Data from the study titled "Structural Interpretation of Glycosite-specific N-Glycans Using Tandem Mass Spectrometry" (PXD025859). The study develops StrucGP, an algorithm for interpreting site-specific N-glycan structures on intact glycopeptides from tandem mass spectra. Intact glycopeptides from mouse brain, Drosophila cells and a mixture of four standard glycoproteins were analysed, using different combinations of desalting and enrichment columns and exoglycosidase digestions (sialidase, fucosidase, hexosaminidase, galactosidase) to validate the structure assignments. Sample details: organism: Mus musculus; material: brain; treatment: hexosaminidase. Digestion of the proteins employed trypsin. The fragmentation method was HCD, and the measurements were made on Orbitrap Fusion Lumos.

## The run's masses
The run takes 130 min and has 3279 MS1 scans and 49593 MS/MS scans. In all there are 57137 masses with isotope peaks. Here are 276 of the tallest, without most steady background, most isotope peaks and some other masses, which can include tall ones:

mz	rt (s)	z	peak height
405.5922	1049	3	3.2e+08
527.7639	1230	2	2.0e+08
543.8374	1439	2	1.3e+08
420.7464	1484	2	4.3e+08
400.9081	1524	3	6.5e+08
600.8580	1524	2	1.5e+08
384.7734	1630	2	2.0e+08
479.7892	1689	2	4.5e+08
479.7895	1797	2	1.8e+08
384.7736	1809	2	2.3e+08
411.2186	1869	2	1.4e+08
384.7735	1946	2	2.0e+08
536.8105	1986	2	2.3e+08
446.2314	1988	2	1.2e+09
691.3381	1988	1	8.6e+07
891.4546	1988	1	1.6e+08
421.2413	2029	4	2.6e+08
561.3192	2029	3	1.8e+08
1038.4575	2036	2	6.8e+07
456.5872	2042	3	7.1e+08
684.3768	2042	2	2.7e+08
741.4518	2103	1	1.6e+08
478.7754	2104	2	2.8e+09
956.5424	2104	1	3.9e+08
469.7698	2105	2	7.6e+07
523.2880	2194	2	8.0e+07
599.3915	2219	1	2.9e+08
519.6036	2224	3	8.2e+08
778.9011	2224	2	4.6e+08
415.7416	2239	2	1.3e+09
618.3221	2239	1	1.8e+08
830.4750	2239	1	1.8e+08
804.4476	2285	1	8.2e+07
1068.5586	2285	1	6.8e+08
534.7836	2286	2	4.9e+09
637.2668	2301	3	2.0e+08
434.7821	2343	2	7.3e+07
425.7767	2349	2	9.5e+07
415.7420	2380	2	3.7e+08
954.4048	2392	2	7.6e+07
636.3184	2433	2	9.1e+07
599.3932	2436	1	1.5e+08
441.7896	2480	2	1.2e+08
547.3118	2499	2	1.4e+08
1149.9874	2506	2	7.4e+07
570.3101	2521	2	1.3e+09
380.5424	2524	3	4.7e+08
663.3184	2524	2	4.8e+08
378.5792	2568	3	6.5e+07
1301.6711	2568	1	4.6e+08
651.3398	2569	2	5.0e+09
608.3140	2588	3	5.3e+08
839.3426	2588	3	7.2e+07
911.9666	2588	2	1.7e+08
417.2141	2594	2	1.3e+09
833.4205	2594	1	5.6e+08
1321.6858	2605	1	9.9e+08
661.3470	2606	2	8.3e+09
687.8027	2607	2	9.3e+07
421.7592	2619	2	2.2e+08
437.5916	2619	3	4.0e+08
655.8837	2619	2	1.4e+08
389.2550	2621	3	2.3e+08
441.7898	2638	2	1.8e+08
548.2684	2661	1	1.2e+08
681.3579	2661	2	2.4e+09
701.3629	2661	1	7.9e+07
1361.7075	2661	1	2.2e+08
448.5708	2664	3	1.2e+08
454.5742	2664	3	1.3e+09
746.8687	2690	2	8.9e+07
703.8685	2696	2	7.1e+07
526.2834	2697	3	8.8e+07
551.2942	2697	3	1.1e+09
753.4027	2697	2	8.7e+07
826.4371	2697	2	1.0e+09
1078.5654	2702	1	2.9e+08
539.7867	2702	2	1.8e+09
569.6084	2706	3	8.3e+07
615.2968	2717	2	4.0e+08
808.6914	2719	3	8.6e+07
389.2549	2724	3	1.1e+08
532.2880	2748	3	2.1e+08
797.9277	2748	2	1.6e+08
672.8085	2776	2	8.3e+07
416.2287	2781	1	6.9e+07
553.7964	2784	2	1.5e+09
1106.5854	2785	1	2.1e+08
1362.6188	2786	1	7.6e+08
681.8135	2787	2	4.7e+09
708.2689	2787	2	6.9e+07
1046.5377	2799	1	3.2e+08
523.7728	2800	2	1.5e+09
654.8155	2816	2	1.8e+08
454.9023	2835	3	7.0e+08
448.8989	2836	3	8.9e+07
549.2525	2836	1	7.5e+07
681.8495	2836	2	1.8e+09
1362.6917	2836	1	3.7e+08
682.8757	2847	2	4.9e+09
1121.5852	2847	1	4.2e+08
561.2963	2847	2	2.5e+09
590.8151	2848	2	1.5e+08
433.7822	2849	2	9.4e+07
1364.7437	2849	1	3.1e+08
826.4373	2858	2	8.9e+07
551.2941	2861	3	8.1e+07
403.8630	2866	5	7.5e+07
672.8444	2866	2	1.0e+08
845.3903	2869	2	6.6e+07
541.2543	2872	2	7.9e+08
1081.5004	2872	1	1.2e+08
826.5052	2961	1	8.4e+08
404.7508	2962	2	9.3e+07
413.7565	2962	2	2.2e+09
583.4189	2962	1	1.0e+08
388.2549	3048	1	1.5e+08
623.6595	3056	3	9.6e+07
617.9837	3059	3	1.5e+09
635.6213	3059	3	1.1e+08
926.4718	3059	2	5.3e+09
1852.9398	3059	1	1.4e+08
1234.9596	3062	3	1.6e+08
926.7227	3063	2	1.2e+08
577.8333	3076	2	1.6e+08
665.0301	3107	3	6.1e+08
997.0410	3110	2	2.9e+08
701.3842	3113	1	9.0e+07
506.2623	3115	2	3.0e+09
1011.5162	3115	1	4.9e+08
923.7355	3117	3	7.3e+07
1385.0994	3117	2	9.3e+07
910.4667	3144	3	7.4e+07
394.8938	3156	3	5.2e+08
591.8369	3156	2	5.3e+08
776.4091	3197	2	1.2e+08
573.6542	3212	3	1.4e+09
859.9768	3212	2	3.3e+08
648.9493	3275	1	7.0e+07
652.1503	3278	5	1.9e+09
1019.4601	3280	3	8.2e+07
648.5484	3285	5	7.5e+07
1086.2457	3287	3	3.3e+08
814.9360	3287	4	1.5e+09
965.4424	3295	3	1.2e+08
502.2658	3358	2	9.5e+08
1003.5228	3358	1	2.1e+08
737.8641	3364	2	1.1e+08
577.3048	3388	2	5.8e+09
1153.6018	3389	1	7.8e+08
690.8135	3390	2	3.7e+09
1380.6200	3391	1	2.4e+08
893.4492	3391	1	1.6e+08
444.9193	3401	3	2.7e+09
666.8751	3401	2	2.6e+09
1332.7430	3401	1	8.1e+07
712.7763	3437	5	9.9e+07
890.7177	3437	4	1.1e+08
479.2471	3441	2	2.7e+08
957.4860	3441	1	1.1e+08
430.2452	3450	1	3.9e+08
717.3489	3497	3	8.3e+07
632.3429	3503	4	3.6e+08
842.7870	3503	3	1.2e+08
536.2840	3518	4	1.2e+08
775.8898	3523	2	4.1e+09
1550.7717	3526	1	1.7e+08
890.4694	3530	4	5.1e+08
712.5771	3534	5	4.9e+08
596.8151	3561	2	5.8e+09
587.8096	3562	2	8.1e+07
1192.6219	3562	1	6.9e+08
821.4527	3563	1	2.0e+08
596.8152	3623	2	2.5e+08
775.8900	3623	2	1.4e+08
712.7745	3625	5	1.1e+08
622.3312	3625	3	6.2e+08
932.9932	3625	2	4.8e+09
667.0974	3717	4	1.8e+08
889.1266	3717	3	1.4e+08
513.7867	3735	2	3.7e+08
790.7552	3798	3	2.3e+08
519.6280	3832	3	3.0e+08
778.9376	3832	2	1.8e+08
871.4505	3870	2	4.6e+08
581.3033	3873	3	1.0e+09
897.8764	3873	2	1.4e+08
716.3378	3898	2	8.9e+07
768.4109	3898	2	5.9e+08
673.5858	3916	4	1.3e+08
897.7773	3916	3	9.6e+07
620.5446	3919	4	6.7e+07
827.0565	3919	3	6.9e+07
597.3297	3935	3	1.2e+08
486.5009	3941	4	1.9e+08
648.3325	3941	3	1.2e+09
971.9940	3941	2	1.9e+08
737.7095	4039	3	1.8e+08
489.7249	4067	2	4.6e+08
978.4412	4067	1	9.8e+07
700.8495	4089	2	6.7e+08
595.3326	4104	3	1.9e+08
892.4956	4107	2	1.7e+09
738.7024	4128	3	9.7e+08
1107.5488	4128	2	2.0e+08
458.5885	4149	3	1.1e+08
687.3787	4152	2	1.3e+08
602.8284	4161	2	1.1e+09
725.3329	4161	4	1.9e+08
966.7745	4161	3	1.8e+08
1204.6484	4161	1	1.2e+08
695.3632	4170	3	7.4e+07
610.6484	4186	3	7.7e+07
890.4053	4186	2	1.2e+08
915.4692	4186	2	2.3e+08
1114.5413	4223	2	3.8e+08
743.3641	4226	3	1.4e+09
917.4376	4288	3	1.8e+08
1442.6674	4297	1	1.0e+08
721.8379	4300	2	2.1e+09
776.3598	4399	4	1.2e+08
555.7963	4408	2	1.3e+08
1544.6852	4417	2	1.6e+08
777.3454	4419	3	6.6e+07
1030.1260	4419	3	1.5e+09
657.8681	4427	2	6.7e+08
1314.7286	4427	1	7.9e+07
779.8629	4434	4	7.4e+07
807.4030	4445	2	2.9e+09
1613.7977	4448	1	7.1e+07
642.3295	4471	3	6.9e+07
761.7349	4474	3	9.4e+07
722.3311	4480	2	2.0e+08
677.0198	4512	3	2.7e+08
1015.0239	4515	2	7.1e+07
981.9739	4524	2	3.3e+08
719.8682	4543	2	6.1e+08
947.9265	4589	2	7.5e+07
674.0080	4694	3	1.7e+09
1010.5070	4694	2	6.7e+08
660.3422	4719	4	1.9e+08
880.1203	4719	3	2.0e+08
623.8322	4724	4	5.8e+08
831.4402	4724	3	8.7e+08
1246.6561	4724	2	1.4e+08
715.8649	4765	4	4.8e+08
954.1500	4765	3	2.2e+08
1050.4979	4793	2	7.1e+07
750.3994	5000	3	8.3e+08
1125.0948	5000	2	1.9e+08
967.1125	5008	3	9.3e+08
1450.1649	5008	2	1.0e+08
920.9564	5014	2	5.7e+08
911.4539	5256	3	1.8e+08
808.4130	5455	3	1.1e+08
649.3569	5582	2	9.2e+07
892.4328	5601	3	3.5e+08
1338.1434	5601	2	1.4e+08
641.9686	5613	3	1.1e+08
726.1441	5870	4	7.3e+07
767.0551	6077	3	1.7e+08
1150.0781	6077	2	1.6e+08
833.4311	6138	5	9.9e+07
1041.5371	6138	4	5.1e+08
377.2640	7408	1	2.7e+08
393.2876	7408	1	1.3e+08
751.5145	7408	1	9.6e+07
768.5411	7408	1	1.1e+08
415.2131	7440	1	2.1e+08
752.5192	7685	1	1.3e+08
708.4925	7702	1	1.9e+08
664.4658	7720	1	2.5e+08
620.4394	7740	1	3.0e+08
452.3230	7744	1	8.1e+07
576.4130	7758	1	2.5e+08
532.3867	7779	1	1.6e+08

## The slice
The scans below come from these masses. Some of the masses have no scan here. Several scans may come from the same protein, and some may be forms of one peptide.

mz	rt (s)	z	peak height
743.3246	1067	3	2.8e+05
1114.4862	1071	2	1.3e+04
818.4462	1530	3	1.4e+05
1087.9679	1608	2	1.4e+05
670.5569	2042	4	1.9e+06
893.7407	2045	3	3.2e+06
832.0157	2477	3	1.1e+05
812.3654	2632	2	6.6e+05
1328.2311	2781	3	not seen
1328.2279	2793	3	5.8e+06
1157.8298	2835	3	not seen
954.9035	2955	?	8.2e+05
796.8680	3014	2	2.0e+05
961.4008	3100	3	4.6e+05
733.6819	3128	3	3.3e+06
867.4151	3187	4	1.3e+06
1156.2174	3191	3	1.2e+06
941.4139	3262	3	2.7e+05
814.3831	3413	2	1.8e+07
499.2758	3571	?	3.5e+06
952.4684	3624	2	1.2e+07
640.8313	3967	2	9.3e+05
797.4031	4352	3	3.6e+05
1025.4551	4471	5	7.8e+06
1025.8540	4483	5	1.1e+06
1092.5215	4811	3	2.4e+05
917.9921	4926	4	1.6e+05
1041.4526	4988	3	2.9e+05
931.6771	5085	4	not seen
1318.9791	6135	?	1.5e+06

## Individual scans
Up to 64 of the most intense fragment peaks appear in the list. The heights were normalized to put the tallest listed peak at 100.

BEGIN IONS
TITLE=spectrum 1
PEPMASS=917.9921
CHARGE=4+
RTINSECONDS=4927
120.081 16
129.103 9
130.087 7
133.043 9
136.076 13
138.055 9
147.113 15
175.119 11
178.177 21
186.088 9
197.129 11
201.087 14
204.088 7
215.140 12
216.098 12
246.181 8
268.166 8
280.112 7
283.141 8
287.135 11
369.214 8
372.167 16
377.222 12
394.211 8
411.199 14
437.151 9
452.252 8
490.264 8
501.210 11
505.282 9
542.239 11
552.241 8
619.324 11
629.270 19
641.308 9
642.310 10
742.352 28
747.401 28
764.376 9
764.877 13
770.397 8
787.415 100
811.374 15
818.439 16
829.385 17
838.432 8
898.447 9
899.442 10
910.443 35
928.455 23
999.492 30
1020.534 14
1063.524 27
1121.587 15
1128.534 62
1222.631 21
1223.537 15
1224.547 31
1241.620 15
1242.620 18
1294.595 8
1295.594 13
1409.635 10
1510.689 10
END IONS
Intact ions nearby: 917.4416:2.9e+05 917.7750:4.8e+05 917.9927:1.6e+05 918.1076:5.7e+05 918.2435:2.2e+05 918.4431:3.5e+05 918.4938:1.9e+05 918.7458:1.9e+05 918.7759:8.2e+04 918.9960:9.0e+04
Fragment matches: 175.119 [y1] | 490.264 [y4] | 642.310 [b7] | 747.401 [y7] | 818.439 [y8] | 838.432 [b9-H2O] | 1020.534 [y10] | 1121.587 [y11] | 1222.631 [y12]
Proposed peptide: DSAPTAVTIPVAPTVVNAAAPSTTTLTTTTAGTVSEVR
Posterior probability: 60%
From: Protein phosphatase 1 regulatory subunit 12A (Ppp1r12a, Q9DBR7), if the peptide is right
Probably mixed in: AYHEQLSVAEITNAC[Carbamidomethyl]FEPANQMVK, 3+, precursor 917.44. Ions: 147.113 [y1] | 246.181 [y2] | 372.167 [b3] | 377.222 [y3] | 501.210 [b4] | 505.282 [y4] | 619.324 [y5] | 629.270 [b5] | 742.352 [b6] | 787.415 [y7] | 829.385 [b7] | 928.455 [b8] | 999.492 [b9] | 1063.524 [y9] | 1128.534 [b10] | 1241.620 [b11] | 1294.595 [y11]

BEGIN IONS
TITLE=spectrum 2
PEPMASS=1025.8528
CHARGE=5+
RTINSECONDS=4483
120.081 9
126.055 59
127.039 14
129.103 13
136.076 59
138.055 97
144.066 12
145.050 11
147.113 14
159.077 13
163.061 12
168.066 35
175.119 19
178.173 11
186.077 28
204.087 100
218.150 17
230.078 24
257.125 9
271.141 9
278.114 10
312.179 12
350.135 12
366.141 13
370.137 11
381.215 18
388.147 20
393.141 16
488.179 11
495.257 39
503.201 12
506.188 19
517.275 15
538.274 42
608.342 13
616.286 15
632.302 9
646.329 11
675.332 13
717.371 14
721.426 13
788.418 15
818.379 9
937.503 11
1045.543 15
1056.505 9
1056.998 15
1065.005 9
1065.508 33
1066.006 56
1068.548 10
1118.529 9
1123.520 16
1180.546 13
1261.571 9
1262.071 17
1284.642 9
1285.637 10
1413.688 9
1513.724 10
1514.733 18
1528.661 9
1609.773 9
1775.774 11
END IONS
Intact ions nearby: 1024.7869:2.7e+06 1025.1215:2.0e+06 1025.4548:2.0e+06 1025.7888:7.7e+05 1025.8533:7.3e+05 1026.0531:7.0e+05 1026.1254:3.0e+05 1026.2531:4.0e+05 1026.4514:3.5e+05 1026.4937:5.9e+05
Fragment matches: none made
Proposed peptide: no reliable match

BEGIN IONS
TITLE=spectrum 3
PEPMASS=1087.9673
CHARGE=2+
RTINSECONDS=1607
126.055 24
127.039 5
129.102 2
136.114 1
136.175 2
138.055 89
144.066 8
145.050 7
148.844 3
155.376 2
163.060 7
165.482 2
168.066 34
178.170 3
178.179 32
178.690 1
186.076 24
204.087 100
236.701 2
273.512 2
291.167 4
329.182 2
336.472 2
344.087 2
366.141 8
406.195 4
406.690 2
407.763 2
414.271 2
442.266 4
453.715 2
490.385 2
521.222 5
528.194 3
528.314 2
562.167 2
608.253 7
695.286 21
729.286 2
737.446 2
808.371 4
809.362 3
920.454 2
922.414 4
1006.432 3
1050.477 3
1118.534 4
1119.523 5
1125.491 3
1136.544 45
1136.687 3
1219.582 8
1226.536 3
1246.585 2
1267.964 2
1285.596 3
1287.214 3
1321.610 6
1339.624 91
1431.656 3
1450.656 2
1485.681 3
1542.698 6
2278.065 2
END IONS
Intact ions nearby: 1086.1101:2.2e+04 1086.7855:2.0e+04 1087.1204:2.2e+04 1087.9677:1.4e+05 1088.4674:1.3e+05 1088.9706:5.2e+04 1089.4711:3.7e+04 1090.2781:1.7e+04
Fragment matches: 129.102 [y1-H2O] | 138.055 [ox HexNAc fragment] | 144.066 [ox HexNAc fragment] | 168.066 [ox HexNAc-2H2O] | 186.076 [ox HexNAc-H2O] | 204.087 [ox HexNAc] | 291.167 [y3] | 329.182 [b3] | 366.141 [ox HexHexNAc] | 406.195 [y4] | 414.271 [a4] | 442.266 [b4] | 521.222 [y5] | 528.194 [ox Hex2HexNAc] | 608.253 [y6] | 695.286 [y7] | 808.371 [y8] | 922.414 [y9] | 1006.432 [y10-NH3] | 1136.544 [Y0] | 1339.624 [Y1] | 1485.681 [Y1+Fuc] | 1542.698 [Y2]
Proposed peptide: ITN[Glycan:HexNAc2Hex3Fuc1]ISSDDSGK
Posterior probability: 90%
From: BDNF/NT-3 growth factors receptor (Ntrk2, P15209)

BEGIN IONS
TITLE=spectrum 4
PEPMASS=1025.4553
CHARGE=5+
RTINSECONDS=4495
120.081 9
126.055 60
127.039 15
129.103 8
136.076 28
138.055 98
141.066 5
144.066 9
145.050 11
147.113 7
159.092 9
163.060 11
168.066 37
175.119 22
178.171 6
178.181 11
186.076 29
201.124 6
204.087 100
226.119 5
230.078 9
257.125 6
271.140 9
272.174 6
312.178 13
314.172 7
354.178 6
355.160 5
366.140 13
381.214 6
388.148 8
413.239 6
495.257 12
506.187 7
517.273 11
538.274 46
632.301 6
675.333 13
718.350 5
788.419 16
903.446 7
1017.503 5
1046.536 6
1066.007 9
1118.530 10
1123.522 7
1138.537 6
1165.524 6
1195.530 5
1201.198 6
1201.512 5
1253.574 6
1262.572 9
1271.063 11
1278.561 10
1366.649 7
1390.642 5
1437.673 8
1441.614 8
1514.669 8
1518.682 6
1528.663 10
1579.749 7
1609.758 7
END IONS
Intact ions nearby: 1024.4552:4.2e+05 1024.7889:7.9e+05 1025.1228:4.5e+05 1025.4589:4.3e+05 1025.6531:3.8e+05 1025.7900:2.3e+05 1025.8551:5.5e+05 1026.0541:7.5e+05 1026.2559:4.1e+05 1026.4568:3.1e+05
Fragment matches: none made
Proposed peptide: none found

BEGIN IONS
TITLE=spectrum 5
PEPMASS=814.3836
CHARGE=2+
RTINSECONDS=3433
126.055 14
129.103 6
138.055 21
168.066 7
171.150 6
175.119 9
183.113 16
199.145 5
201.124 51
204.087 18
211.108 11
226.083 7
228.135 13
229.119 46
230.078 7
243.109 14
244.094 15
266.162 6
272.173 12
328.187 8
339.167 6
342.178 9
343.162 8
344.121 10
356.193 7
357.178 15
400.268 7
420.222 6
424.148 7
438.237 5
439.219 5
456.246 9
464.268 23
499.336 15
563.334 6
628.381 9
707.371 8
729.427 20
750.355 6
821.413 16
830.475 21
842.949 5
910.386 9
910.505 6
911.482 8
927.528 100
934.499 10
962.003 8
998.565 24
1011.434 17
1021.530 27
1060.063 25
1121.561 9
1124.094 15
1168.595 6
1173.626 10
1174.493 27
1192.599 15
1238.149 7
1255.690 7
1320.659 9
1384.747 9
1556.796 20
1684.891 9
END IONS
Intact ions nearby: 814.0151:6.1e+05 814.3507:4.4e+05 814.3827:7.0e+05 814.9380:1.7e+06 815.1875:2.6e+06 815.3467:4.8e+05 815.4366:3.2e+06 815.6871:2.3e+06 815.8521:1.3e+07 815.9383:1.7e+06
Fragment matches: 175.119 [y1] | 420.222 [y4] | 707.371 [y7] | 821.413 [y8] | 934.499 [y9] | 1021.530 [y10] | 1168.595 [y11]
Proposed peptide: EENSFSLNSSISSAR
Posterior probability: 85%
From: Microtubule-associated protein 2 (Map2, P20357)
Probably mixed in: EVINQVVEVGAPVTHKGDESGLAPTTEVKPR, 4+, precursor 814.94. Ions: 229.119 [b2] | 272.173 [y2] | 400.268 [y3] | 456.246 [b4] | 499.336 [y4] | 628.381 [y5] | 729.427 [y6] | 830.475 [y7] | 911.482 [b8] | 927.528 [y8] | 998.565 [y9] | 1384.747 [y13] | 1556.796 [y15] | 1684.891 [y16]

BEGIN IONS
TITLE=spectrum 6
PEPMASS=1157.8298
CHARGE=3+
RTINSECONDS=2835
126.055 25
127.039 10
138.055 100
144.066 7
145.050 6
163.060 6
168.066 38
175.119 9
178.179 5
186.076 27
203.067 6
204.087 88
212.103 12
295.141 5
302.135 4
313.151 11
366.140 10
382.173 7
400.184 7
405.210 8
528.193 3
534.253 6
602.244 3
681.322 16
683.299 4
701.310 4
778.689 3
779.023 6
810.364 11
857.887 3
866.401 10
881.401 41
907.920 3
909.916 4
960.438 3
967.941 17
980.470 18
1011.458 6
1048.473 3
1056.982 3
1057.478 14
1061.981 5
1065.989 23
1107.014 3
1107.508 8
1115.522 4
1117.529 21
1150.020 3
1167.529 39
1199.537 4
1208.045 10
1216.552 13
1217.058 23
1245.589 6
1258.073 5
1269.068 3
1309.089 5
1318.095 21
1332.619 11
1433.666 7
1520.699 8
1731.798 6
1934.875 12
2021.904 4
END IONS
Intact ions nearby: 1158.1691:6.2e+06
Fragment matches: 138.055 [ox HexNAc fragment] | 144.066 [ox HexNAc fragment] | 168.066 [ox HexNAc-2H2O] | 175.119 [y1] | 186.076 [ox HexNAc-H2O] | 203.067 [b2] | 204.087 [ox HexNAc] | 212.103 [PN internal] | 295.141 [PNT-H2O internal] | 302.135 [b3] | 313.151 [PNT internal] | 366.140 [ox HexHexNAc] | 400.184 [PNTS internal] | 405.210 [y3] | 528.193 [ox Hex2HexNAc] | 534.253 [y4] | 681.322 [y5] | 683.299 [b7-H2O] | 701.310 [b7] | 810.364 [y6] | 857.887 [y15-NH3++] | 866.401 [y15++] | 881.401 [y7] | 909.916 [y16++] | 960.438 [y17++] | 980.470 [y8] | 1056.982 [y19-H2O++] | 1057.478 [y19-NH3++] | 1065.989 [y19++] | 1107.014 [y20-NH3++] | 1115.522 [y20++] | 1117.529 [y9] | 1216.552 [Y0++] | 1217.058 [Y0++ 13C] | 1245.589 [y10] | 1318.095 [Y1++] | 1332.619 [y11] | 1433.666 [y12] | 1520.699 [y13] | 1731.798 [y15]
Proposed peptide: SDVPNTSPNSTSQHVAEFETER, glycosylated (about 1038 Da of glycan, composition uncertain), taking the precursor as the M+1 isotope peak
Posterior probability: 90%
From: Receptor-type tyrosine-protein phosphatase zeta (Ptprz1, B9EKR1)

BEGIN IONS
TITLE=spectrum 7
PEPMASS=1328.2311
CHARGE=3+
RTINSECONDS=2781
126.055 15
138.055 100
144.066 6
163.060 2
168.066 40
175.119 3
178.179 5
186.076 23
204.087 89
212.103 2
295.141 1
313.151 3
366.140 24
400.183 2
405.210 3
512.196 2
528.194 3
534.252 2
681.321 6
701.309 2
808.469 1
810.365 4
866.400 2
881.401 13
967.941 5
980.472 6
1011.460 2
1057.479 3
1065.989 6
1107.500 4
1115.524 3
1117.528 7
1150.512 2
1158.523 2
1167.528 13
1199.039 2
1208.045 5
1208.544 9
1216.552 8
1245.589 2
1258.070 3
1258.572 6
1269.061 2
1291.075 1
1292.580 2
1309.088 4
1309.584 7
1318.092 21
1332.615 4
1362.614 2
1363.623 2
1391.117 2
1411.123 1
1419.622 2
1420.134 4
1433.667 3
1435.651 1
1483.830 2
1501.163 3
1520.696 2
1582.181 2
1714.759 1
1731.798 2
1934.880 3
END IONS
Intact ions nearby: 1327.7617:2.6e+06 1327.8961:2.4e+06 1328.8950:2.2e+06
Fragment matches: 138.055 [ox HexNAc fragment] | 144.066 [ox HexNAc fragment] | 168.066 [ox HexNAc-2H2O] | 175.119 [y1] | 186.076 [ox HexNAc-H2O] | 204.087 [ox HexNAc] | 212.103 [PN internal] | 295.141 [PNT-H2O internal] | 313.151 [PNT internal] | 366.140 [ox HexHexNAc] | 400.183 [PNTS internal] | 405.210 [y3] | 512.196 [ox HexHexNAcFuc] | 528.194 [ox Hex2HexNAc] | 534.252 [y4] | 681.321 [y5] | 701.309 [b7] | 810.365 [y6] | 866.400 [y15++] | 881.401 [y7] | 980.472 [y8] | 1057.479 [y19-NH3++] | 1065.989 [y19++] | 1115.524 [y20++] | 1117.528 [y9] | 1216.552 [Y0++] | 1245.589 [y10] | 1318.092 [Y1++] | 1332.615 [y11] | 1391.117 [Y1+Fuc++] | 1419.622 [Y2++] | 1420.134 [Y2++ 13C] | 1433.667 [y12] | 1520.696 [y13] | 1714.759 [y15-NH3] | 1731.798 [y15]
Proposed peptide: SDVPNTSPNSTSQHVAEFETER, glycosylated (about 1550 Da of glycan, composition uncertain), taking the precursor as the M+1 isotope peak
Posterior probability: 90%
From: Receptor-type tyrosine-protein phosphatase zeta (Ptprz1, B9EKR1)

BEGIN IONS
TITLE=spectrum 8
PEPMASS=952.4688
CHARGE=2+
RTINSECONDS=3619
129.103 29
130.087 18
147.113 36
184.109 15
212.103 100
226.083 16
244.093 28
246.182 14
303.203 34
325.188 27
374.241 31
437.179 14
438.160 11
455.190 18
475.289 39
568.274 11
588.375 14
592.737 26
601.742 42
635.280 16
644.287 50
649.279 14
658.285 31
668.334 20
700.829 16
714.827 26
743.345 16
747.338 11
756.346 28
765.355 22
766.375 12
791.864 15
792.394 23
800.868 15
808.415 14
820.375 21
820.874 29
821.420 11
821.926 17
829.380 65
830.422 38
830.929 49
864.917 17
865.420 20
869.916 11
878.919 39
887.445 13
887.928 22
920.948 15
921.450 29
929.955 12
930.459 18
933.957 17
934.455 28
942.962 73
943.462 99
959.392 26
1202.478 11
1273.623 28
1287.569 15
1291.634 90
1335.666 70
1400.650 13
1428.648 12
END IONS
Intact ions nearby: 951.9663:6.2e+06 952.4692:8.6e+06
Fragment matches: 129.103 [y1-H2O] | 130.087 [y1-NH3] | 147.113 [y1] | 246.182 [y2] | 374.241 [y3] | 588.375 [y5] | 649.279 [b10-H2O++] | 658.285 [b10++] | 700.829 [y11-H2O++] | 756.346 [b12-H2O++] | 765.355 [b12++] | 820.375 [b13-H2O++] | 820.874 [b13-NH3++] | 829.380 [b13++] | 869.916 [b14-H2O++] | 878.919 [b14++] | 887.928 [y14++] | 942.962 [precursor-H2O++] | 943.462 [precursor-NH3++] | 1400.650 [y11-H2O]
Proposed peptide: KLENC[Carbamidomethyl]YTYQDTIQVK isolated at M+1
Posterior probability: 20%
Competing matches: KLENC[Carbamidomethyl]YTYQDITQVK isolated at M+1 (10%)
From: Metastasis-associated in colon cancer protein 1 (MACC1, A0A8V0XL98, Gallus gallus), if the peptide is right

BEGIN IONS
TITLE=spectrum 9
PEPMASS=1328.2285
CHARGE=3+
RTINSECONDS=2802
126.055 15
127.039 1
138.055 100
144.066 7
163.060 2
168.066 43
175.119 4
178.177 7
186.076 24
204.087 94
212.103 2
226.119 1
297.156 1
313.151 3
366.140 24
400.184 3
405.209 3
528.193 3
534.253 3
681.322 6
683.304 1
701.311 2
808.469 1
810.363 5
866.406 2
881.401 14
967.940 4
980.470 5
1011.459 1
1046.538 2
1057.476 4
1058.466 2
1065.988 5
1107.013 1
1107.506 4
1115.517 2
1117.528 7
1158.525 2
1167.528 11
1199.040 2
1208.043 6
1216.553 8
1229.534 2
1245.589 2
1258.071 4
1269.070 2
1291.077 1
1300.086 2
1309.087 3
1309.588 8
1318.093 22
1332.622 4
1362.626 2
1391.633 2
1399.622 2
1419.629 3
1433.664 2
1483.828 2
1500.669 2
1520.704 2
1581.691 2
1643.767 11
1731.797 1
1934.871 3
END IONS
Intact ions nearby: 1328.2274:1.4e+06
Fragment matches: 138.055 [ox HexNAc fragment] | 144.066 [ox HexNAc fragment] | 168.066 [ox HexNAc-2H2O] | 175.119 [y1] | 186.076 [ox HexNAc-H2O] | 204.087 [ox HexNAc] | 212.103 [PN internal] | 313.151 [PNT internal] | 366.140 [ox HexHexNAc] | 400.184 [PNTS internal] | 405.209 [y3] | 528.193 [ox Hex2HexNAc] | 534.253 [y4] | 681.322 [y5] | 683.304 [b7-H2O] | 701.311 [b7] | 810.363 [y6] | 866.406 [y15++] | 881.401 [y7] | 980.470 [y8] | 1057.476 [y19-NH3++] | 1065.988 [y19++] | 1107.013 [y20-NH3++] | 1107.506 [y20-NH3++ 13C] | 1115.517 [y20++] | 1117.528 [y9] | 1216.553 [Y0++] | 1245.589 [y10] | 1318.093 [Y1++] | 1332.622 [y11] | 1419.629 [Y2++] | 1433.664 [y12] | 1500.669 [Y3++] | 1520.704 [y13] | 1581.691 [Y4++] | 1731.797 [y15]
Proposed peptide: SDVPNTSPNSTSQHVAEFETER carrying about 1550 Da of N-glycan of unsettled composition, taking the precursor as the M+1 isotope peak
Posterior probability: 90%
From: Receptor-type tyrosine-protein phosphatase zeta (Ptprz1, B9EKR1)

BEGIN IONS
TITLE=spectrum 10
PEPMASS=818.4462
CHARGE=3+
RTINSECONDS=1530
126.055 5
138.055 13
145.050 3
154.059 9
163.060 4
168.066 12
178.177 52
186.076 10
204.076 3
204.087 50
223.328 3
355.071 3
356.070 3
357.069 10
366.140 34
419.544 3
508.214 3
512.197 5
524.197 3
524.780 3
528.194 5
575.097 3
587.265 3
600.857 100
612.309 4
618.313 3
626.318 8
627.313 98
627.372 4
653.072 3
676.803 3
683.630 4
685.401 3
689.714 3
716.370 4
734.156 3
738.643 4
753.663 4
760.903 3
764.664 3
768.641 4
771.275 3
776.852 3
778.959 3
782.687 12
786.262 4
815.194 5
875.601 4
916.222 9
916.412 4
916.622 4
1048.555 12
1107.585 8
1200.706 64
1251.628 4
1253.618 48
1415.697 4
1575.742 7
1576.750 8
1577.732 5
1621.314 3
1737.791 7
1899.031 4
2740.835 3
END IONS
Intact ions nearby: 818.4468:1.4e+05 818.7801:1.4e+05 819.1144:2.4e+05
Fragment matches: none made
Proposed peptide: none found

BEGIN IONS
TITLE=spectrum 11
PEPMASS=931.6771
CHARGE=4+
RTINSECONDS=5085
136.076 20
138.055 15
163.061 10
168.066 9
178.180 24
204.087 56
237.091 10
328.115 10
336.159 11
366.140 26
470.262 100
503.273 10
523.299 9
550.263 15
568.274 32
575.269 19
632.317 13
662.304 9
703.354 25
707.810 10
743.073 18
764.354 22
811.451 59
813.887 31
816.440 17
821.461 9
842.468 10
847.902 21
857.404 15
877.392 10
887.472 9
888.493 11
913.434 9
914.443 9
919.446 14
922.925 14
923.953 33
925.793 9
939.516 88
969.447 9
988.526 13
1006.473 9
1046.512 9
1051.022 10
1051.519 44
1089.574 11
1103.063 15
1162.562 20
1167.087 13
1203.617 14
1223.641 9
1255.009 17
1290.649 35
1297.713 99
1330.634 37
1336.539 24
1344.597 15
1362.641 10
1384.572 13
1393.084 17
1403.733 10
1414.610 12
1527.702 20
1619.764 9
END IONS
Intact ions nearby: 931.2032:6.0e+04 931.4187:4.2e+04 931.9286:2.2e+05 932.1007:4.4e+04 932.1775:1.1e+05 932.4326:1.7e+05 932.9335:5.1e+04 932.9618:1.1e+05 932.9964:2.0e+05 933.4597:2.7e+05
Fragment matches: none made
Proposed peptide: no peptide assigned

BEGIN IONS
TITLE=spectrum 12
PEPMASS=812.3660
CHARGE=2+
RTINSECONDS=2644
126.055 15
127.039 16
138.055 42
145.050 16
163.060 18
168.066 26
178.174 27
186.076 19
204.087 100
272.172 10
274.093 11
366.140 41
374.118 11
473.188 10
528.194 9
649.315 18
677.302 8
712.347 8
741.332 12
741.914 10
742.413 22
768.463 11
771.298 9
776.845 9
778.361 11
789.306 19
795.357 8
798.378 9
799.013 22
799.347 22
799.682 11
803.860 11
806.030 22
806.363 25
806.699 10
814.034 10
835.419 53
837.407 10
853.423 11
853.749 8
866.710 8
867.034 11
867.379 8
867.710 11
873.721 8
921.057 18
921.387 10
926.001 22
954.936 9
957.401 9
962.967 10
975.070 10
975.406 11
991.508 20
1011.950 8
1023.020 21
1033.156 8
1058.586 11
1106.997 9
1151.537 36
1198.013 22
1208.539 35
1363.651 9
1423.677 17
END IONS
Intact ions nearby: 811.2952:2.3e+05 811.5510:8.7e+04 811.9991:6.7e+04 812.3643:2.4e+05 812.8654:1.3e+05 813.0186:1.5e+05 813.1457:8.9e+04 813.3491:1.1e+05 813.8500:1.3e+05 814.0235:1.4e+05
Fragment matches: 374.118 [b3] | 473.188 [b4] | 649.315 [y6] | 771.298 [b7-H2O] | 789.306 [b7] | 803.860 [precursor-NH3++] | 835.419 [y8] | 957.401 [b9-H2O] | 975.406 [b9] | 991.508 [y10] | 1151.537 [y11]
Proposed peptide: EDEVC[Carbamidomethyl]GVSVGTSEQK
Posterior probability: 90%
From: Isoform 2 of Lymphocyte antigen 6G6e (Ly6g6e, Q8K1T6-2)

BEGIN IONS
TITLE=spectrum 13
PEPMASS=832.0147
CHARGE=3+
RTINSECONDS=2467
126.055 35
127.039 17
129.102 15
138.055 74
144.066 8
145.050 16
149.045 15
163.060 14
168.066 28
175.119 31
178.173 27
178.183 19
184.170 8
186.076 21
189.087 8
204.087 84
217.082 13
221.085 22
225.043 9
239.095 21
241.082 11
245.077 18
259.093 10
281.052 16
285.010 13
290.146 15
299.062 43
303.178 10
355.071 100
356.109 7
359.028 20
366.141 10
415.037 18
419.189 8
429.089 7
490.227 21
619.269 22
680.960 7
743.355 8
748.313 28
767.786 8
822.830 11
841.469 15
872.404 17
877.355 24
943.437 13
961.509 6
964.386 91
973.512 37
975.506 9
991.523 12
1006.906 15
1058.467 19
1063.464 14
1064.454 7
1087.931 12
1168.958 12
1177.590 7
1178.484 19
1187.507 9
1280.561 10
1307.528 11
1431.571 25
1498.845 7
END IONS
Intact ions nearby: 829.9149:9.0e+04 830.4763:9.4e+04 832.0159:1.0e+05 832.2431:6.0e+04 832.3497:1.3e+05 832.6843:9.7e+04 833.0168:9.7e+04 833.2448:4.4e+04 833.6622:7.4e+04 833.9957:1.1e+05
Fragment matches: 175.119 [y1] | 290.146 [y2] | 419.189 [y3] | 490.227 [y4] | 619.269 [y5] | 743.355 [b6] | 748.313 [y6] | 767.786 [y13-NH3++] | 872.404 [b7] | 877.355 [y7] | 943.437 [b8] | 964.386 [y8] | 1058.467 [b9] | 1063.464 [y9] | 1178.484 [y10] | 1187.507 [b10] | 1307.528 [y11] | 1431.571 [b12]
Proposed peptide: KVEEEQEADEEDVSEEEAEDR
Posterior probability: 99%
From: Thioredoxin-related transmembrane protein 1 (Tmx1, Q8VBT0)

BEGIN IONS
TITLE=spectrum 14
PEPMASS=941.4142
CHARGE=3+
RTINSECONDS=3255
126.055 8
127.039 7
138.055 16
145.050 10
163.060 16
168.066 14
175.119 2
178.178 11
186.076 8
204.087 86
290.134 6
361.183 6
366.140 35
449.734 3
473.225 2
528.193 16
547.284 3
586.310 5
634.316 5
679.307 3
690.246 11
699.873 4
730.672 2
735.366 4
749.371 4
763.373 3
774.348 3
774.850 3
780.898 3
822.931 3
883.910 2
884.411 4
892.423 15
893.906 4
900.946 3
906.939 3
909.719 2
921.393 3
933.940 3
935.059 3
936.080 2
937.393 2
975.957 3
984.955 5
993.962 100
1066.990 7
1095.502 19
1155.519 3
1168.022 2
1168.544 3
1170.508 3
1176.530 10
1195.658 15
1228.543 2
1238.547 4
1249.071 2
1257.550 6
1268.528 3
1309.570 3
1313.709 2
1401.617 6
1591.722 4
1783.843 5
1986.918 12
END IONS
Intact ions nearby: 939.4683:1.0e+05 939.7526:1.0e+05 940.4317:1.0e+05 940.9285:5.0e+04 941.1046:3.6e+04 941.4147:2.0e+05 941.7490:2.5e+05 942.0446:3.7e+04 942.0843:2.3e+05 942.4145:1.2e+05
Fragment matches: 138.055 [ox HexNAc fragment] | 168.066 [ox HexNAc-2H2O] | 175.119 [y1] | 186.076 [ox HexNAc-H2O] | 204.087 [ox HexNAc] | 361.183 [y3] | 366.140 [ox HexHexNAc] | 473.225 [b4] | 528.193 [ox Hex2HexNAc] | 547.284 [y5] | 586.310 [b5] | 634.316 [y6] | 730.672 [Y2+++] | 735.366 [y7] | 749.371 [b6] | 763.373 [y14++] | 892.423 [Y0++] | 993.962 [Y1++] | 1066.990 [Y1+Fuc++] | 1095.502 [Y2++] | 1176.530 [Y3++] | 1257.550 [Y4++] | 1591.722 [b15-H2O] | 1783.843 [Y0] | 1986.918 [Y1]
Proposed peptide: EETLLYDN[Glycan:HexNAc2Hex3Fuc1]ATSSVADR
Posterior probability: 90%
From: Leucyl-cystinyl aminopeptidase (Lnpep, Q8C129)

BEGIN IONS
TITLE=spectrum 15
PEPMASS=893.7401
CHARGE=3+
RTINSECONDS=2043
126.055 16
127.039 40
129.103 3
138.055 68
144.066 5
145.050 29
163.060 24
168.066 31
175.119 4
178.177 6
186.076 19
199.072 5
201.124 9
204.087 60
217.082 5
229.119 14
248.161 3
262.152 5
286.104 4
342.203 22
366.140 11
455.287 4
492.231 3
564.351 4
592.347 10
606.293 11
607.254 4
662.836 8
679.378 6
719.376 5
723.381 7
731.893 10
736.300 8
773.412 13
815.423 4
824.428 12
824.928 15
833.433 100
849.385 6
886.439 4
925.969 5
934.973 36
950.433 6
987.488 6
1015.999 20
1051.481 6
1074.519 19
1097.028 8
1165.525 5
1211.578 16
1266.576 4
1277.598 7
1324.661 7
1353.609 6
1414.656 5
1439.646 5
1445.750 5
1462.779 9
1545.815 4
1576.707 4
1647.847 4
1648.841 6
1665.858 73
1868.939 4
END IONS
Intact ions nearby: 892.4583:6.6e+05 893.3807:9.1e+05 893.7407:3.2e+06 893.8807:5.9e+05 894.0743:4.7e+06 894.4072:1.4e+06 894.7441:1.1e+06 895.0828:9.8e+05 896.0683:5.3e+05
Fragment matches: 138.055 [ox HexNAc fragment] | 144.066 [ox HexNAc fragment] | 168.066 [ox HexNAc-2H2O] | 175.119 [y1] | 186.076 [ox HexNAc-H2O] | 201.124 [a2] | 204.087 [ox HexNAc] | 229.119 [b2] | 262.152 [y2] | 342.203 [b3] | 366.140 [ox HexHexNAc] | 455.287 [b4] | 564.351 [a5] | 592.347 [b5] | 679.378 [b6] | 731.893 [Y0++] | 833.433 [Y1++] | 934.973 [Y2++] | 1015.999 [Y3++] | 1097.028 [Y4++] | 1462.779 [Y0] | 1665.858 [Y1] | 1868.939 [Y2]
Proposed peptide: DIILHSTGHN[Glycan:HexNAc2Hex5]ISR
Posterior probability: 90%
From: Leucyl-cystinyl aminopeptidase (Lnpep, Q8C129)

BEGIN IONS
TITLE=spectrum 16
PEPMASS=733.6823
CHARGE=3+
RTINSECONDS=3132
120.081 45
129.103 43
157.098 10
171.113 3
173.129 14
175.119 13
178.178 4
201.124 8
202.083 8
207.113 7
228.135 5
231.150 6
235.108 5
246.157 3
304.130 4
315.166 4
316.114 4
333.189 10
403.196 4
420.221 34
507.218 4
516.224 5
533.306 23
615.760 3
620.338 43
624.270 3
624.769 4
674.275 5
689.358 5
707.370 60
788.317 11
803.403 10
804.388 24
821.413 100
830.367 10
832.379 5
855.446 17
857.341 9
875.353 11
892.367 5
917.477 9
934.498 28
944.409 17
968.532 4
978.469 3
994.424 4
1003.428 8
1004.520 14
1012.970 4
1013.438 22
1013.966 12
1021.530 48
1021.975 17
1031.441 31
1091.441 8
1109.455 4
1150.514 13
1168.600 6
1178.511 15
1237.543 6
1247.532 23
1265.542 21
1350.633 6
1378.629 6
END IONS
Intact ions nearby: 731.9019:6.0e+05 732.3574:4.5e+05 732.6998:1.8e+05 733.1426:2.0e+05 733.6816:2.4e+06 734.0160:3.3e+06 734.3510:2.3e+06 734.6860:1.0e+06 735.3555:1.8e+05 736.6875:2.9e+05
Compared with scan 5, this peptide measures about 571.27 Da heavier. The peaks in common include scan 5's y1, y4, y7, y8, y9, y10 and y11.
Fragment matches: 120.081 [F immonium] | 129.103 [a2] | 157.098 [b2] | 173.129 [SL-CO internal] | 175.119 [y1] | 201.124 [SL internal] | 202.083 [NS internal] | 207.113 [SF-CO internal] | 228.135 [LN internal] | 235.108 [SF internal] | 246.157 [y2] | 315.166 [SLN internal] | 333.189 [y3] | 403.196 [y4-NH3] | 420.221 [y4] | 507.218 [b10-H2O++] | 516.224 [b10++] | 533.306 [y5] | 620.338 [y6] | 624.270 [b12-H2O++] | 624.769 [b12-H2O++ 13C] | 689.358 [y7-H2O] | 707.370 [y7] | 803.403 [y8-H2O] | 804.388 [y8-NH3] | 821.413 [y8] | 830.367 [b8] | 917.477 [y9-NH3] | 934.498 [y9] | 944.409 [b9] | 1012.970 [b20++] | 1013.438 [b10-H2O] | 1021.530 [y10] | 1021.975 [y19++] | 1031.441 [b10] | 1150.514 [a11] | 1168.600 [y11] | 1178.511 [b11] | 1237.543 [a12] | 1247.532 [b12-H2O] | 1265.542 [b12] | 1350.633 [a13] | 1378.629 [b13]
Proposed peptide: GVSGDREENSFSLNSSISSAR
Posterior probability: 99%
From: Microtubule-associated protein 2 (Map2, P20357)

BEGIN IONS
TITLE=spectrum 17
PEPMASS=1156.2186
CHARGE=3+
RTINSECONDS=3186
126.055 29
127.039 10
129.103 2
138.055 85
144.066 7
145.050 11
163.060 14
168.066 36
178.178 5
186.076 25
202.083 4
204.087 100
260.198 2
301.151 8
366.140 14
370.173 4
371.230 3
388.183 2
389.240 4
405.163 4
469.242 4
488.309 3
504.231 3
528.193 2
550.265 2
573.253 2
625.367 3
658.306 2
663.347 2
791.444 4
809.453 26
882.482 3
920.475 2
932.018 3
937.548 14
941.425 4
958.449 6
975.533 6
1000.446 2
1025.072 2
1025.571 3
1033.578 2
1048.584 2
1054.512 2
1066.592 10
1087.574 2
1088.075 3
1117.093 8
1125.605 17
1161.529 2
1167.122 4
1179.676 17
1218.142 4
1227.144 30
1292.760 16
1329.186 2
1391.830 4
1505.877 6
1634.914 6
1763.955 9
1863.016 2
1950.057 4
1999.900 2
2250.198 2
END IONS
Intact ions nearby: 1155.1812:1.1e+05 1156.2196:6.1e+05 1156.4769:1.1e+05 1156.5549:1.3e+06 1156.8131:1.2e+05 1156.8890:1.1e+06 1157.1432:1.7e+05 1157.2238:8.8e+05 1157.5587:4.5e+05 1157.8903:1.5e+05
Fragment matches: 129.103 [y1-H2O] | 138.055 [ox HexNAc fragment] | 144.066 [ox HexNAc fragment] | 168.066 [ox HexNAc-2H2O] | 186.076 [ox HexNAc-H2O] | 202.083 [b2] | 204.087 [ox HexNAc] | 260.198 [y2] | 301.151 [b3] | 366.140 [ox HexHexNAc] | 370.173 [b4-H2O] | 371.230 [y3-H2O] | 388.183 [b4] | 389.240 [y3] | 469.242 [b5-H2O] | 488.309 [y4] | 528.193 [ox Hex2HexNAc] | 550.265 [PSHVE internal] | 625.367 [y5] | 663.347 [PSHVEL internal] | 791.444 [y7-H2O] | 809.453 [y7] | 882.482 [y15++] | 932.018 [y16++] | 937.548 [y8] | 941.425 [b9-NH3] | 958.449 [b9] | 975.533 [y17++] | 1025.072 [y18++] | 1025.571 [y18++ 13C] | 1048.584 [y9-H2O] | 1054.512 [b10-NH3] | 1066.592 [y9] | 1125.605 [Y0++] | 1179.676 [y10] | 1227.144 [Y1++] | 1292.760 [y11] | 1391.830 [y12] | 1505.877 [y13] | 1634.914 [y14] | 1763.955 [y15] | 1863.016 [y16] | 1950.057 [y17] | 2250.198 [Y0]
Proposed peptide: SN[Glycan:HexNAc2Hex5]VSVEENVILEKPSHVELK
Posterior probability: 90%
From: Embigin (Emb, P21995)

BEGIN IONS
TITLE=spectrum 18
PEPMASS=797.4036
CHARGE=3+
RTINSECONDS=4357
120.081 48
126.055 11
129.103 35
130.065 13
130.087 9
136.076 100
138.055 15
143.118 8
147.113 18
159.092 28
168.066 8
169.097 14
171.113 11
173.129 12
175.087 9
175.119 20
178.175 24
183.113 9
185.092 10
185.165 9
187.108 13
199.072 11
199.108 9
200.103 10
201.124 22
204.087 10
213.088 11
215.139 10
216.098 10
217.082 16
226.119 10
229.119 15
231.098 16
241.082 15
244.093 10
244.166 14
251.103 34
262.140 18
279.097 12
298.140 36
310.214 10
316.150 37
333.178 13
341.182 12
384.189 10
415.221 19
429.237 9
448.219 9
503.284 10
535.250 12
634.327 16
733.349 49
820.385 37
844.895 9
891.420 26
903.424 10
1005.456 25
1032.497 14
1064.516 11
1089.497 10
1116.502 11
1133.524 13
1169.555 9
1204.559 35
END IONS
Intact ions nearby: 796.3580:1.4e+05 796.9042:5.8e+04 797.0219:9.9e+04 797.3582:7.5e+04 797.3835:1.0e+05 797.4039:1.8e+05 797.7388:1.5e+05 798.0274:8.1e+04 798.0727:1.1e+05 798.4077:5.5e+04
Fragment matches: 129.103 [y1-H2O] | 130.087 [y1-NH3] | 147.113 [y1] | 159.092 [W immonium] | 169.097 [b2-H2O] | 187.108 [b2] | 216.098 [y3-NH3++] | 262.140 [y2] | 298.140 [b3-H2O] | 316.150 [b3] | 415.221 [b4] | 429.237 [SEVI internal] | 448.219 [y3] | 535.250 [y4] | 733.349 [y6] | 820.385 [y7] | 891.420 [y8] | 1005.456 [y9] | 1116.502 [y10-NH3] | 1133.524 [y10] | 1204.559 [y11]
Proposed peptide: VSEVIGTVSNTVAQNASPTSWDK
Posterior probability: 99%
From: Rho GTPase-activating protein 32 (Arhgap32, Q811P8)

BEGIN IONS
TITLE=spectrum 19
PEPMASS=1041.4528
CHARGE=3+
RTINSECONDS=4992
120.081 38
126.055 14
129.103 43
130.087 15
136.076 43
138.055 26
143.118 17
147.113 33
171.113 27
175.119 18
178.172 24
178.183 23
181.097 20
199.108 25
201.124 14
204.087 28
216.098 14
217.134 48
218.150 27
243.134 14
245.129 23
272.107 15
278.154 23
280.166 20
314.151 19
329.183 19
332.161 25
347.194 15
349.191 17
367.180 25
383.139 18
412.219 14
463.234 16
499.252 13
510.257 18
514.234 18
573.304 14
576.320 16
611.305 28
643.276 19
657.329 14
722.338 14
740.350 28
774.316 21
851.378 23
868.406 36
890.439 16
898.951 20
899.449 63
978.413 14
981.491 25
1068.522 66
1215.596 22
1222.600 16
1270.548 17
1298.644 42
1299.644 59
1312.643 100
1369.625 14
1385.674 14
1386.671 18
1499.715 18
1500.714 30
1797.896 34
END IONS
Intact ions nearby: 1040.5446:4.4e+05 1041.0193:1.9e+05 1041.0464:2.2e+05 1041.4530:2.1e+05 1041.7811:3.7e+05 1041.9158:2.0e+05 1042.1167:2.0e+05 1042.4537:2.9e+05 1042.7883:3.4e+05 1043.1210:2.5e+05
Fragment matches: 120.081 [F immonium] | 129.103 [y1-H2O] | 130.087 [y1-NH3] | 136.076 [Y immonium] | 147.113 [y1] | 201.124 [y2-NH3] | 216.098 [SQ internal] | 217.134 [PF-CO internal] | 218.150 [y2] | 243.134 [LE internal] | 245.129 [PF internal] | 272.107 [b2] | 314.151 [PFS-H2O internal] | 329.183 [y3-H2O] | 332.161 [PFS internal] | 347.194 [y3] | 367.180 [b3-H2O] | 510.257 [y4] | 514.234 [b4] | 573.304 [PFSLQ internal] | 611.305 [y5] | 643.276 [b5] | 722.338 [y6-H2O] | 740.350 [y6] | 774.316 [b6] | 851.378 [y7-NH3] | 868.406 [y7] | 978.413 [b8] | 981.491 [y8] | 1068.522 [y9] | 1215.596 [y10] | 1312.643 [y11]
Proposed peptide: C[Pyro-carbamidomethyl]KLEEMGFQDSDGDSQPFSLQETYEAK
Posterior probability: 75%
From: Septin-8 (Septin8, Q8CHH9), if the peptide is right

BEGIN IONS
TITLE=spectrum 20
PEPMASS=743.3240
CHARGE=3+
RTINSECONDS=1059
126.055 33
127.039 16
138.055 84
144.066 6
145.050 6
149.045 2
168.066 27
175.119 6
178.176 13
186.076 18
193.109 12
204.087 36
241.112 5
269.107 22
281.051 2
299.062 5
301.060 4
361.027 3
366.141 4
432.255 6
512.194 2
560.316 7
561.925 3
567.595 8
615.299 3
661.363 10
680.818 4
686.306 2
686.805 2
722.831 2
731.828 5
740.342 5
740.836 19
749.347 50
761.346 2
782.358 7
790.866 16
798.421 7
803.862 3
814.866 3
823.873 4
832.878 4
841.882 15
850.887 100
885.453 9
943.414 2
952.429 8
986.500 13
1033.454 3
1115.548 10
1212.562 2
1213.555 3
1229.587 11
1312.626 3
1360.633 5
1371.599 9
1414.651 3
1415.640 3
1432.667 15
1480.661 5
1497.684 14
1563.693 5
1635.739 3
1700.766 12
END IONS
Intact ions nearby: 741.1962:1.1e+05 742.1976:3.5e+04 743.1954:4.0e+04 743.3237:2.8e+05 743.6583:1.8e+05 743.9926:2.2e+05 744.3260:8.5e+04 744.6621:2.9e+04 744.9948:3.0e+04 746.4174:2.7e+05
Fragment matches: 138.055 [ox HexNAc fragment] | 144.066 [ox HexNAc fragment] | 168.066 [ox HexNAc-2H2O] | 175.119 [y1] | 186.076 [ox HexNAc-H2O] | 204.087 [ox HexNAc] | 241.112 [a2] | 269.107 [b2] | 366.141 [ox HexHexNAc] | 432.255 [y4] | 512.194 [b4] | 560.316 [y5] | 567.595 [Y1+++] | 615.299 [y11++] | 661.363 [y6] | 680.818 [y12++] | 749.347 [Y0++] | 798.421 [y7] | 850.887 [Y1++] | 885.453 [y8] | 952.429 [Y2++] | 986.500 [y9] | 1033.454 [Y3++] | 1115.548 [y10] | 1212.562 [y11-NH3] | 1213.555 [y11-NH3 13C] | 1229.587 [y11] | 1360.633 [y12] | 1497.684 [Y0] | 1700.766 [Y1]
Proposed peptide: HMNETSHTQGSLR carrying about 730 Da of N-glycan of unsettled composition
Posterior probability: 90%
From: BDNF/NT-3 growth factors receptor (Ntrk2, P15209)

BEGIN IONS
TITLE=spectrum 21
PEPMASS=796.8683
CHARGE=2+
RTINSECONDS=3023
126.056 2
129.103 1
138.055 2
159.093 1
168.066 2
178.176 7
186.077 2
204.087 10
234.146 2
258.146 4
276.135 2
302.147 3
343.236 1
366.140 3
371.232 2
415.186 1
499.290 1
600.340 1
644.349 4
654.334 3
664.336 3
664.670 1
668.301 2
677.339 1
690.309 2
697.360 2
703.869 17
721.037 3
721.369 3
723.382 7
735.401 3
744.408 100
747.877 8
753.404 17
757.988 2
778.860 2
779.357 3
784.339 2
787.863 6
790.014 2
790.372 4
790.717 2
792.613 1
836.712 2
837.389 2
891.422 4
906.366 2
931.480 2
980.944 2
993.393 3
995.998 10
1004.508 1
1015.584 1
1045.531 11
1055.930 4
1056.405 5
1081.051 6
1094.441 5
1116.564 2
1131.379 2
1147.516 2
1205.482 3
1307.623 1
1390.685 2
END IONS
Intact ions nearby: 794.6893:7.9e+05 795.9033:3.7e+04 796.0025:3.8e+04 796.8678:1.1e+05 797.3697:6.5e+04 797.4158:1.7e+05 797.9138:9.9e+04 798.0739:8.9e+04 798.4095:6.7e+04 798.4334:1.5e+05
Fragment matches: 129.103 [y1-H2O] | 234.146 [y2] | 258.146 [b3] | 343.236 [a4] | 371.232 [b4] | 499.290 [b5] | 600.340 [b6] | 668.301 [y11++] | 697.360 [y13-H3PO4++] | 747.877 [precursor-H3PO4++] | 787.863 [precursor-H2O++] | 906.366 [y7] | 993.393 [y8] | 1045.531 [b10] | 1094.441 [y9] | 1205.482 [y10-NH3]
Proposed peptide: TGVIQTSTEQS[Phospho]FSK
Posterior probability: 65%
Competing matches: TGVIQTST[Phospho]EQSFSK (10%); TGVIQTSTEQSFS[Phospho]K (5%)
From: Microtubule-associated protein 2 (Map2, P20357)

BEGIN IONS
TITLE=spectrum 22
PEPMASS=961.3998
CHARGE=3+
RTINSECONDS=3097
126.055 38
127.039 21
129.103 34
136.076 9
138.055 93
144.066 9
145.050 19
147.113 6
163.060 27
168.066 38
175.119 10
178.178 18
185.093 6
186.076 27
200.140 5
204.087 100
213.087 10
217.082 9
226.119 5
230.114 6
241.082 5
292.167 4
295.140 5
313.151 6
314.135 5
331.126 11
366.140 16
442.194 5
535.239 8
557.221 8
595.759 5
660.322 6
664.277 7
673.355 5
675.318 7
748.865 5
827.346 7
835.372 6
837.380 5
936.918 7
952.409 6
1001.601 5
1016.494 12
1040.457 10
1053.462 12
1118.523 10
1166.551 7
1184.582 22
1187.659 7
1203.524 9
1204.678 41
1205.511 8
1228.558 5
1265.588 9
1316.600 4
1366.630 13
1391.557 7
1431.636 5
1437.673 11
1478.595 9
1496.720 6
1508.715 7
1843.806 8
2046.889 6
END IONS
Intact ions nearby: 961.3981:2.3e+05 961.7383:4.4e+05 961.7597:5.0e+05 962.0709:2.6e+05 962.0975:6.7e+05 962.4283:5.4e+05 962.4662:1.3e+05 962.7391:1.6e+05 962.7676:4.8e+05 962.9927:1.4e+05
Fragment matches: 129.103 [y1-H2O] | 136.076 [Y immonium] | 138.055 [ox HexNAc fragment] | 144.066 [ox HexNAc fragment] | 147.113 [y1] | 168.066 [ox HexNAc-2H2O] | 186.076 [ox HexNAc-H2O] | 204.087 [ox HexNAc] | 314.135 [PDT internal] | 331.126 [NES internal] | 366.140 [ox HexHexNAc] | 442.194 [PDTQ internal] | 557.221 [PDTQD internal] | 660.322 [y6-NH3] | 827.346 [b8-NH3] | 835.372 [y14++] | 837.380 [y7] | 1228.558 [y10] | 1843.806 [Y0] | 2046.889 [Y1]
Proposed peptide: SSPDTQDLYC[Carbamidomethyl]LNESSK, glycosylated (about 1038 Da of glycan, composition uncertain)
Posterior probability: 90%
From: BDNF/NT-3 growth factors receptor (Ntrk2, P15209)

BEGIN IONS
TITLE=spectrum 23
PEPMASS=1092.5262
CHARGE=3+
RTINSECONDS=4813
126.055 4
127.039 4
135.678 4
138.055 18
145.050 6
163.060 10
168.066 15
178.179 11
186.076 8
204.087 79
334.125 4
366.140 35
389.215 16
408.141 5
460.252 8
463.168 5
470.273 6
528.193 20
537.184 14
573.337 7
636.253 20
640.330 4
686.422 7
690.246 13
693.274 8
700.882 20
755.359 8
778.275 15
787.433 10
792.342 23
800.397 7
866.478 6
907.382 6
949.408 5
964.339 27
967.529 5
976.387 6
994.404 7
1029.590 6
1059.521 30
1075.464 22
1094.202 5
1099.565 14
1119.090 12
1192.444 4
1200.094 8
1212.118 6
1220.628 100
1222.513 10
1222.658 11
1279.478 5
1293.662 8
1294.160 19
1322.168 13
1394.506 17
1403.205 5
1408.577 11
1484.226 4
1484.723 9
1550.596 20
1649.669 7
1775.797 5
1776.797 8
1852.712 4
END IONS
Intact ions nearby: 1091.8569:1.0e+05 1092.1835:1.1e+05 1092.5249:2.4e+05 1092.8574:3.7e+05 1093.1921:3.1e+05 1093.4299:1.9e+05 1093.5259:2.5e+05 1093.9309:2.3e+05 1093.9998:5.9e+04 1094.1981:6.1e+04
Fragment matches: 138.055 [ox HexNAc fragment] | 168.066 [ox HexNAc-2H2O] | 186.076 [ox HexNAc-H2O] | 204.087 [ox HexNAc] | 366.140 [ox HexHexNAc] | 389.215 [y3] | 460.252 [y4] | 528.193 [ox Hex2HexNAc] | 573.337 [y5] | 640.330 [b6] | 686.422 [y6] | 755.359 [b7] | 1029.590 [y9] | 1119.090 [Y0++] | 1220.628 [Y1++] | 1293.662 [Y1+Fuc++] | 1294.160 [Y1+Fuc++ 13C] | 1322.168 [Y2++] | 1403.205 [Y3++] | 1484.226 [Y4++] | 1484.723 [Y4++ 13C]
Proposed peptide: LEPNSVDPENITEILIANQK plus an N-glycan near 1038 Da; its composition is open
Posterior probability: 90%
From: BDNF/NT-3 growth factors receptor (Ntrk2, P15209)

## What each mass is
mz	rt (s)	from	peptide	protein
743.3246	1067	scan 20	HMNETSHTQGSLR with an N-glycan of about 730 Da, composition not settled	Ntrk2
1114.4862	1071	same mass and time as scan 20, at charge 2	HMNETSHTQGSLR, glycosylated (about 730 Da of glycan, composition uncertain)	Ntrk2
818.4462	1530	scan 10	unknown	-
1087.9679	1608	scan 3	ITN[Glycan:HexNAc2Hex3Fuc1]ISSDDSGK	Ntrk2
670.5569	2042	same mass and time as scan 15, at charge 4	DIILHSTGHN[Glycan:HexNAc2Hex5]ISR	Lnpep
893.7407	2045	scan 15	DIILHSTGHN[Glycan:HexNAc2Hex5]ISR	Lnpep
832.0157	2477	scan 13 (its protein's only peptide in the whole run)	KVEEEQEADEEDVSEEEAEDR	Tmx1 (rests on one peptide)
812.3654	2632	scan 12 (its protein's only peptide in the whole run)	EDEVC[Carbamidomethyl]GVSVGTSEQK	Ly6g6e (rests on one peptide)
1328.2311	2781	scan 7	SDVPNTSPNSTSQHVAEFETER plus an N-glycan near 1550 Da; its composition is open, taking the precursor as the M+1 isotope peak	Ptprz1
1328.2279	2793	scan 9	SDVPNTSPNSTSQHVAEFETER, glycosylated (about 1550 Da of glycan, composition uncertain), taking the precursor as the M+1 isotope peak	Ptprz1
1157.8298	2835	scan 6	SDVPNTSPNSTSQHVAEFETER carrying about 1038 Da of N-glycan of unsettled composition, taking the precursor as the M+1 isotope peak	Ptprz1
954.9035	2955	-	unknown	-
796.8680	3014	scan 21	TGVIQTSTEQS[Phospho]FSK (site uncertain)	Map2
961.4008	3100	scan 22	SSPDTQDLYC[Carbamidomethyl]LNESSK plus an N-glycan near 1038 Da; its composition is open	Ntrk2
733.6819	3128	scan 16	GVSGDREENSFSLNSSISSAR	Map2
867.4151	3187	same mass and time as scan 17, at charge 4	SN[Glycan:HexNAc2Hex5]VSVEENVILEKPSHVELK	Emb
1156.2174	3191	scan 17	SN[Glycan:HexNAc2Hex5]VSVEENVILEKPSHVELK	Emb
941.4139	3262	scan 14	EETLLYDN[Glycan:HexNAc2Hex3Fuc1]ATSSVADR	Lnpep
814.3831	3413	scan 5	EENSFSLNSSISSAR	Map2
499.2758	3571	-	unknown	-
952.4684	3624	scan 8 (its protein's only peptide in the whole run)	KLENC[Carbamidomethyl]YTYQDTIQVK isolated at M+1 (only a guess)	MACC1, if the peptide is right (rests on one peptide)
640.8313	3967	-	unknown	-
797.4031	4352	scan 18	VSEVIGTVSNTVAQNASPTSWDK	Arhgap32
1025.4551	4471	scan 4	unknown	-
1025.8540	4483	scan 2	unknown	-
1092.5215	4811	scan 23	LEPNSVDPENITEILIANQK with an N-glycan of about 1038 Da, composition not settled	Ntrk2
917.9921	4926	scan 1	DSAPTAVTIPVAPTVVNAAAPSTTTLTTTTAGTVSEVR (uncertain)	Ppp1r12a, if the peptide is right
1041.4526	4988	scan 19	C[Pyro-carbamidomethyl]KLEEMGFQDSDGDSQPFSLQETYEAK (uncertain)	Septin8, if the peptide is right
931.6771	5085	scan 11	unknown	-
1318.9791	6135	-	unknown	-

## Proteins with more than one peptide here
- Scans 3, 20, 22 and 23: 4 peptides of BDNF/NT-3 growth factors receptor (Ntrk2, P15209). These scans cover residues 58-77, 167-182 and 239-262 of its 821 residues.
- Scans 5, 16 and 21: 3 peptides of Microtubule-associated protein 2 (Map2, P20357). These scans cover residues 466-479 and 1558-1578 of its 1828 residues.
- Scans 14 and 15: 2 peptides of Leucyl-cystinyl aminopeptidase (Lnpep, Q8C129). These scans cover residues 206-218 and 440-455 of its 1025 residues.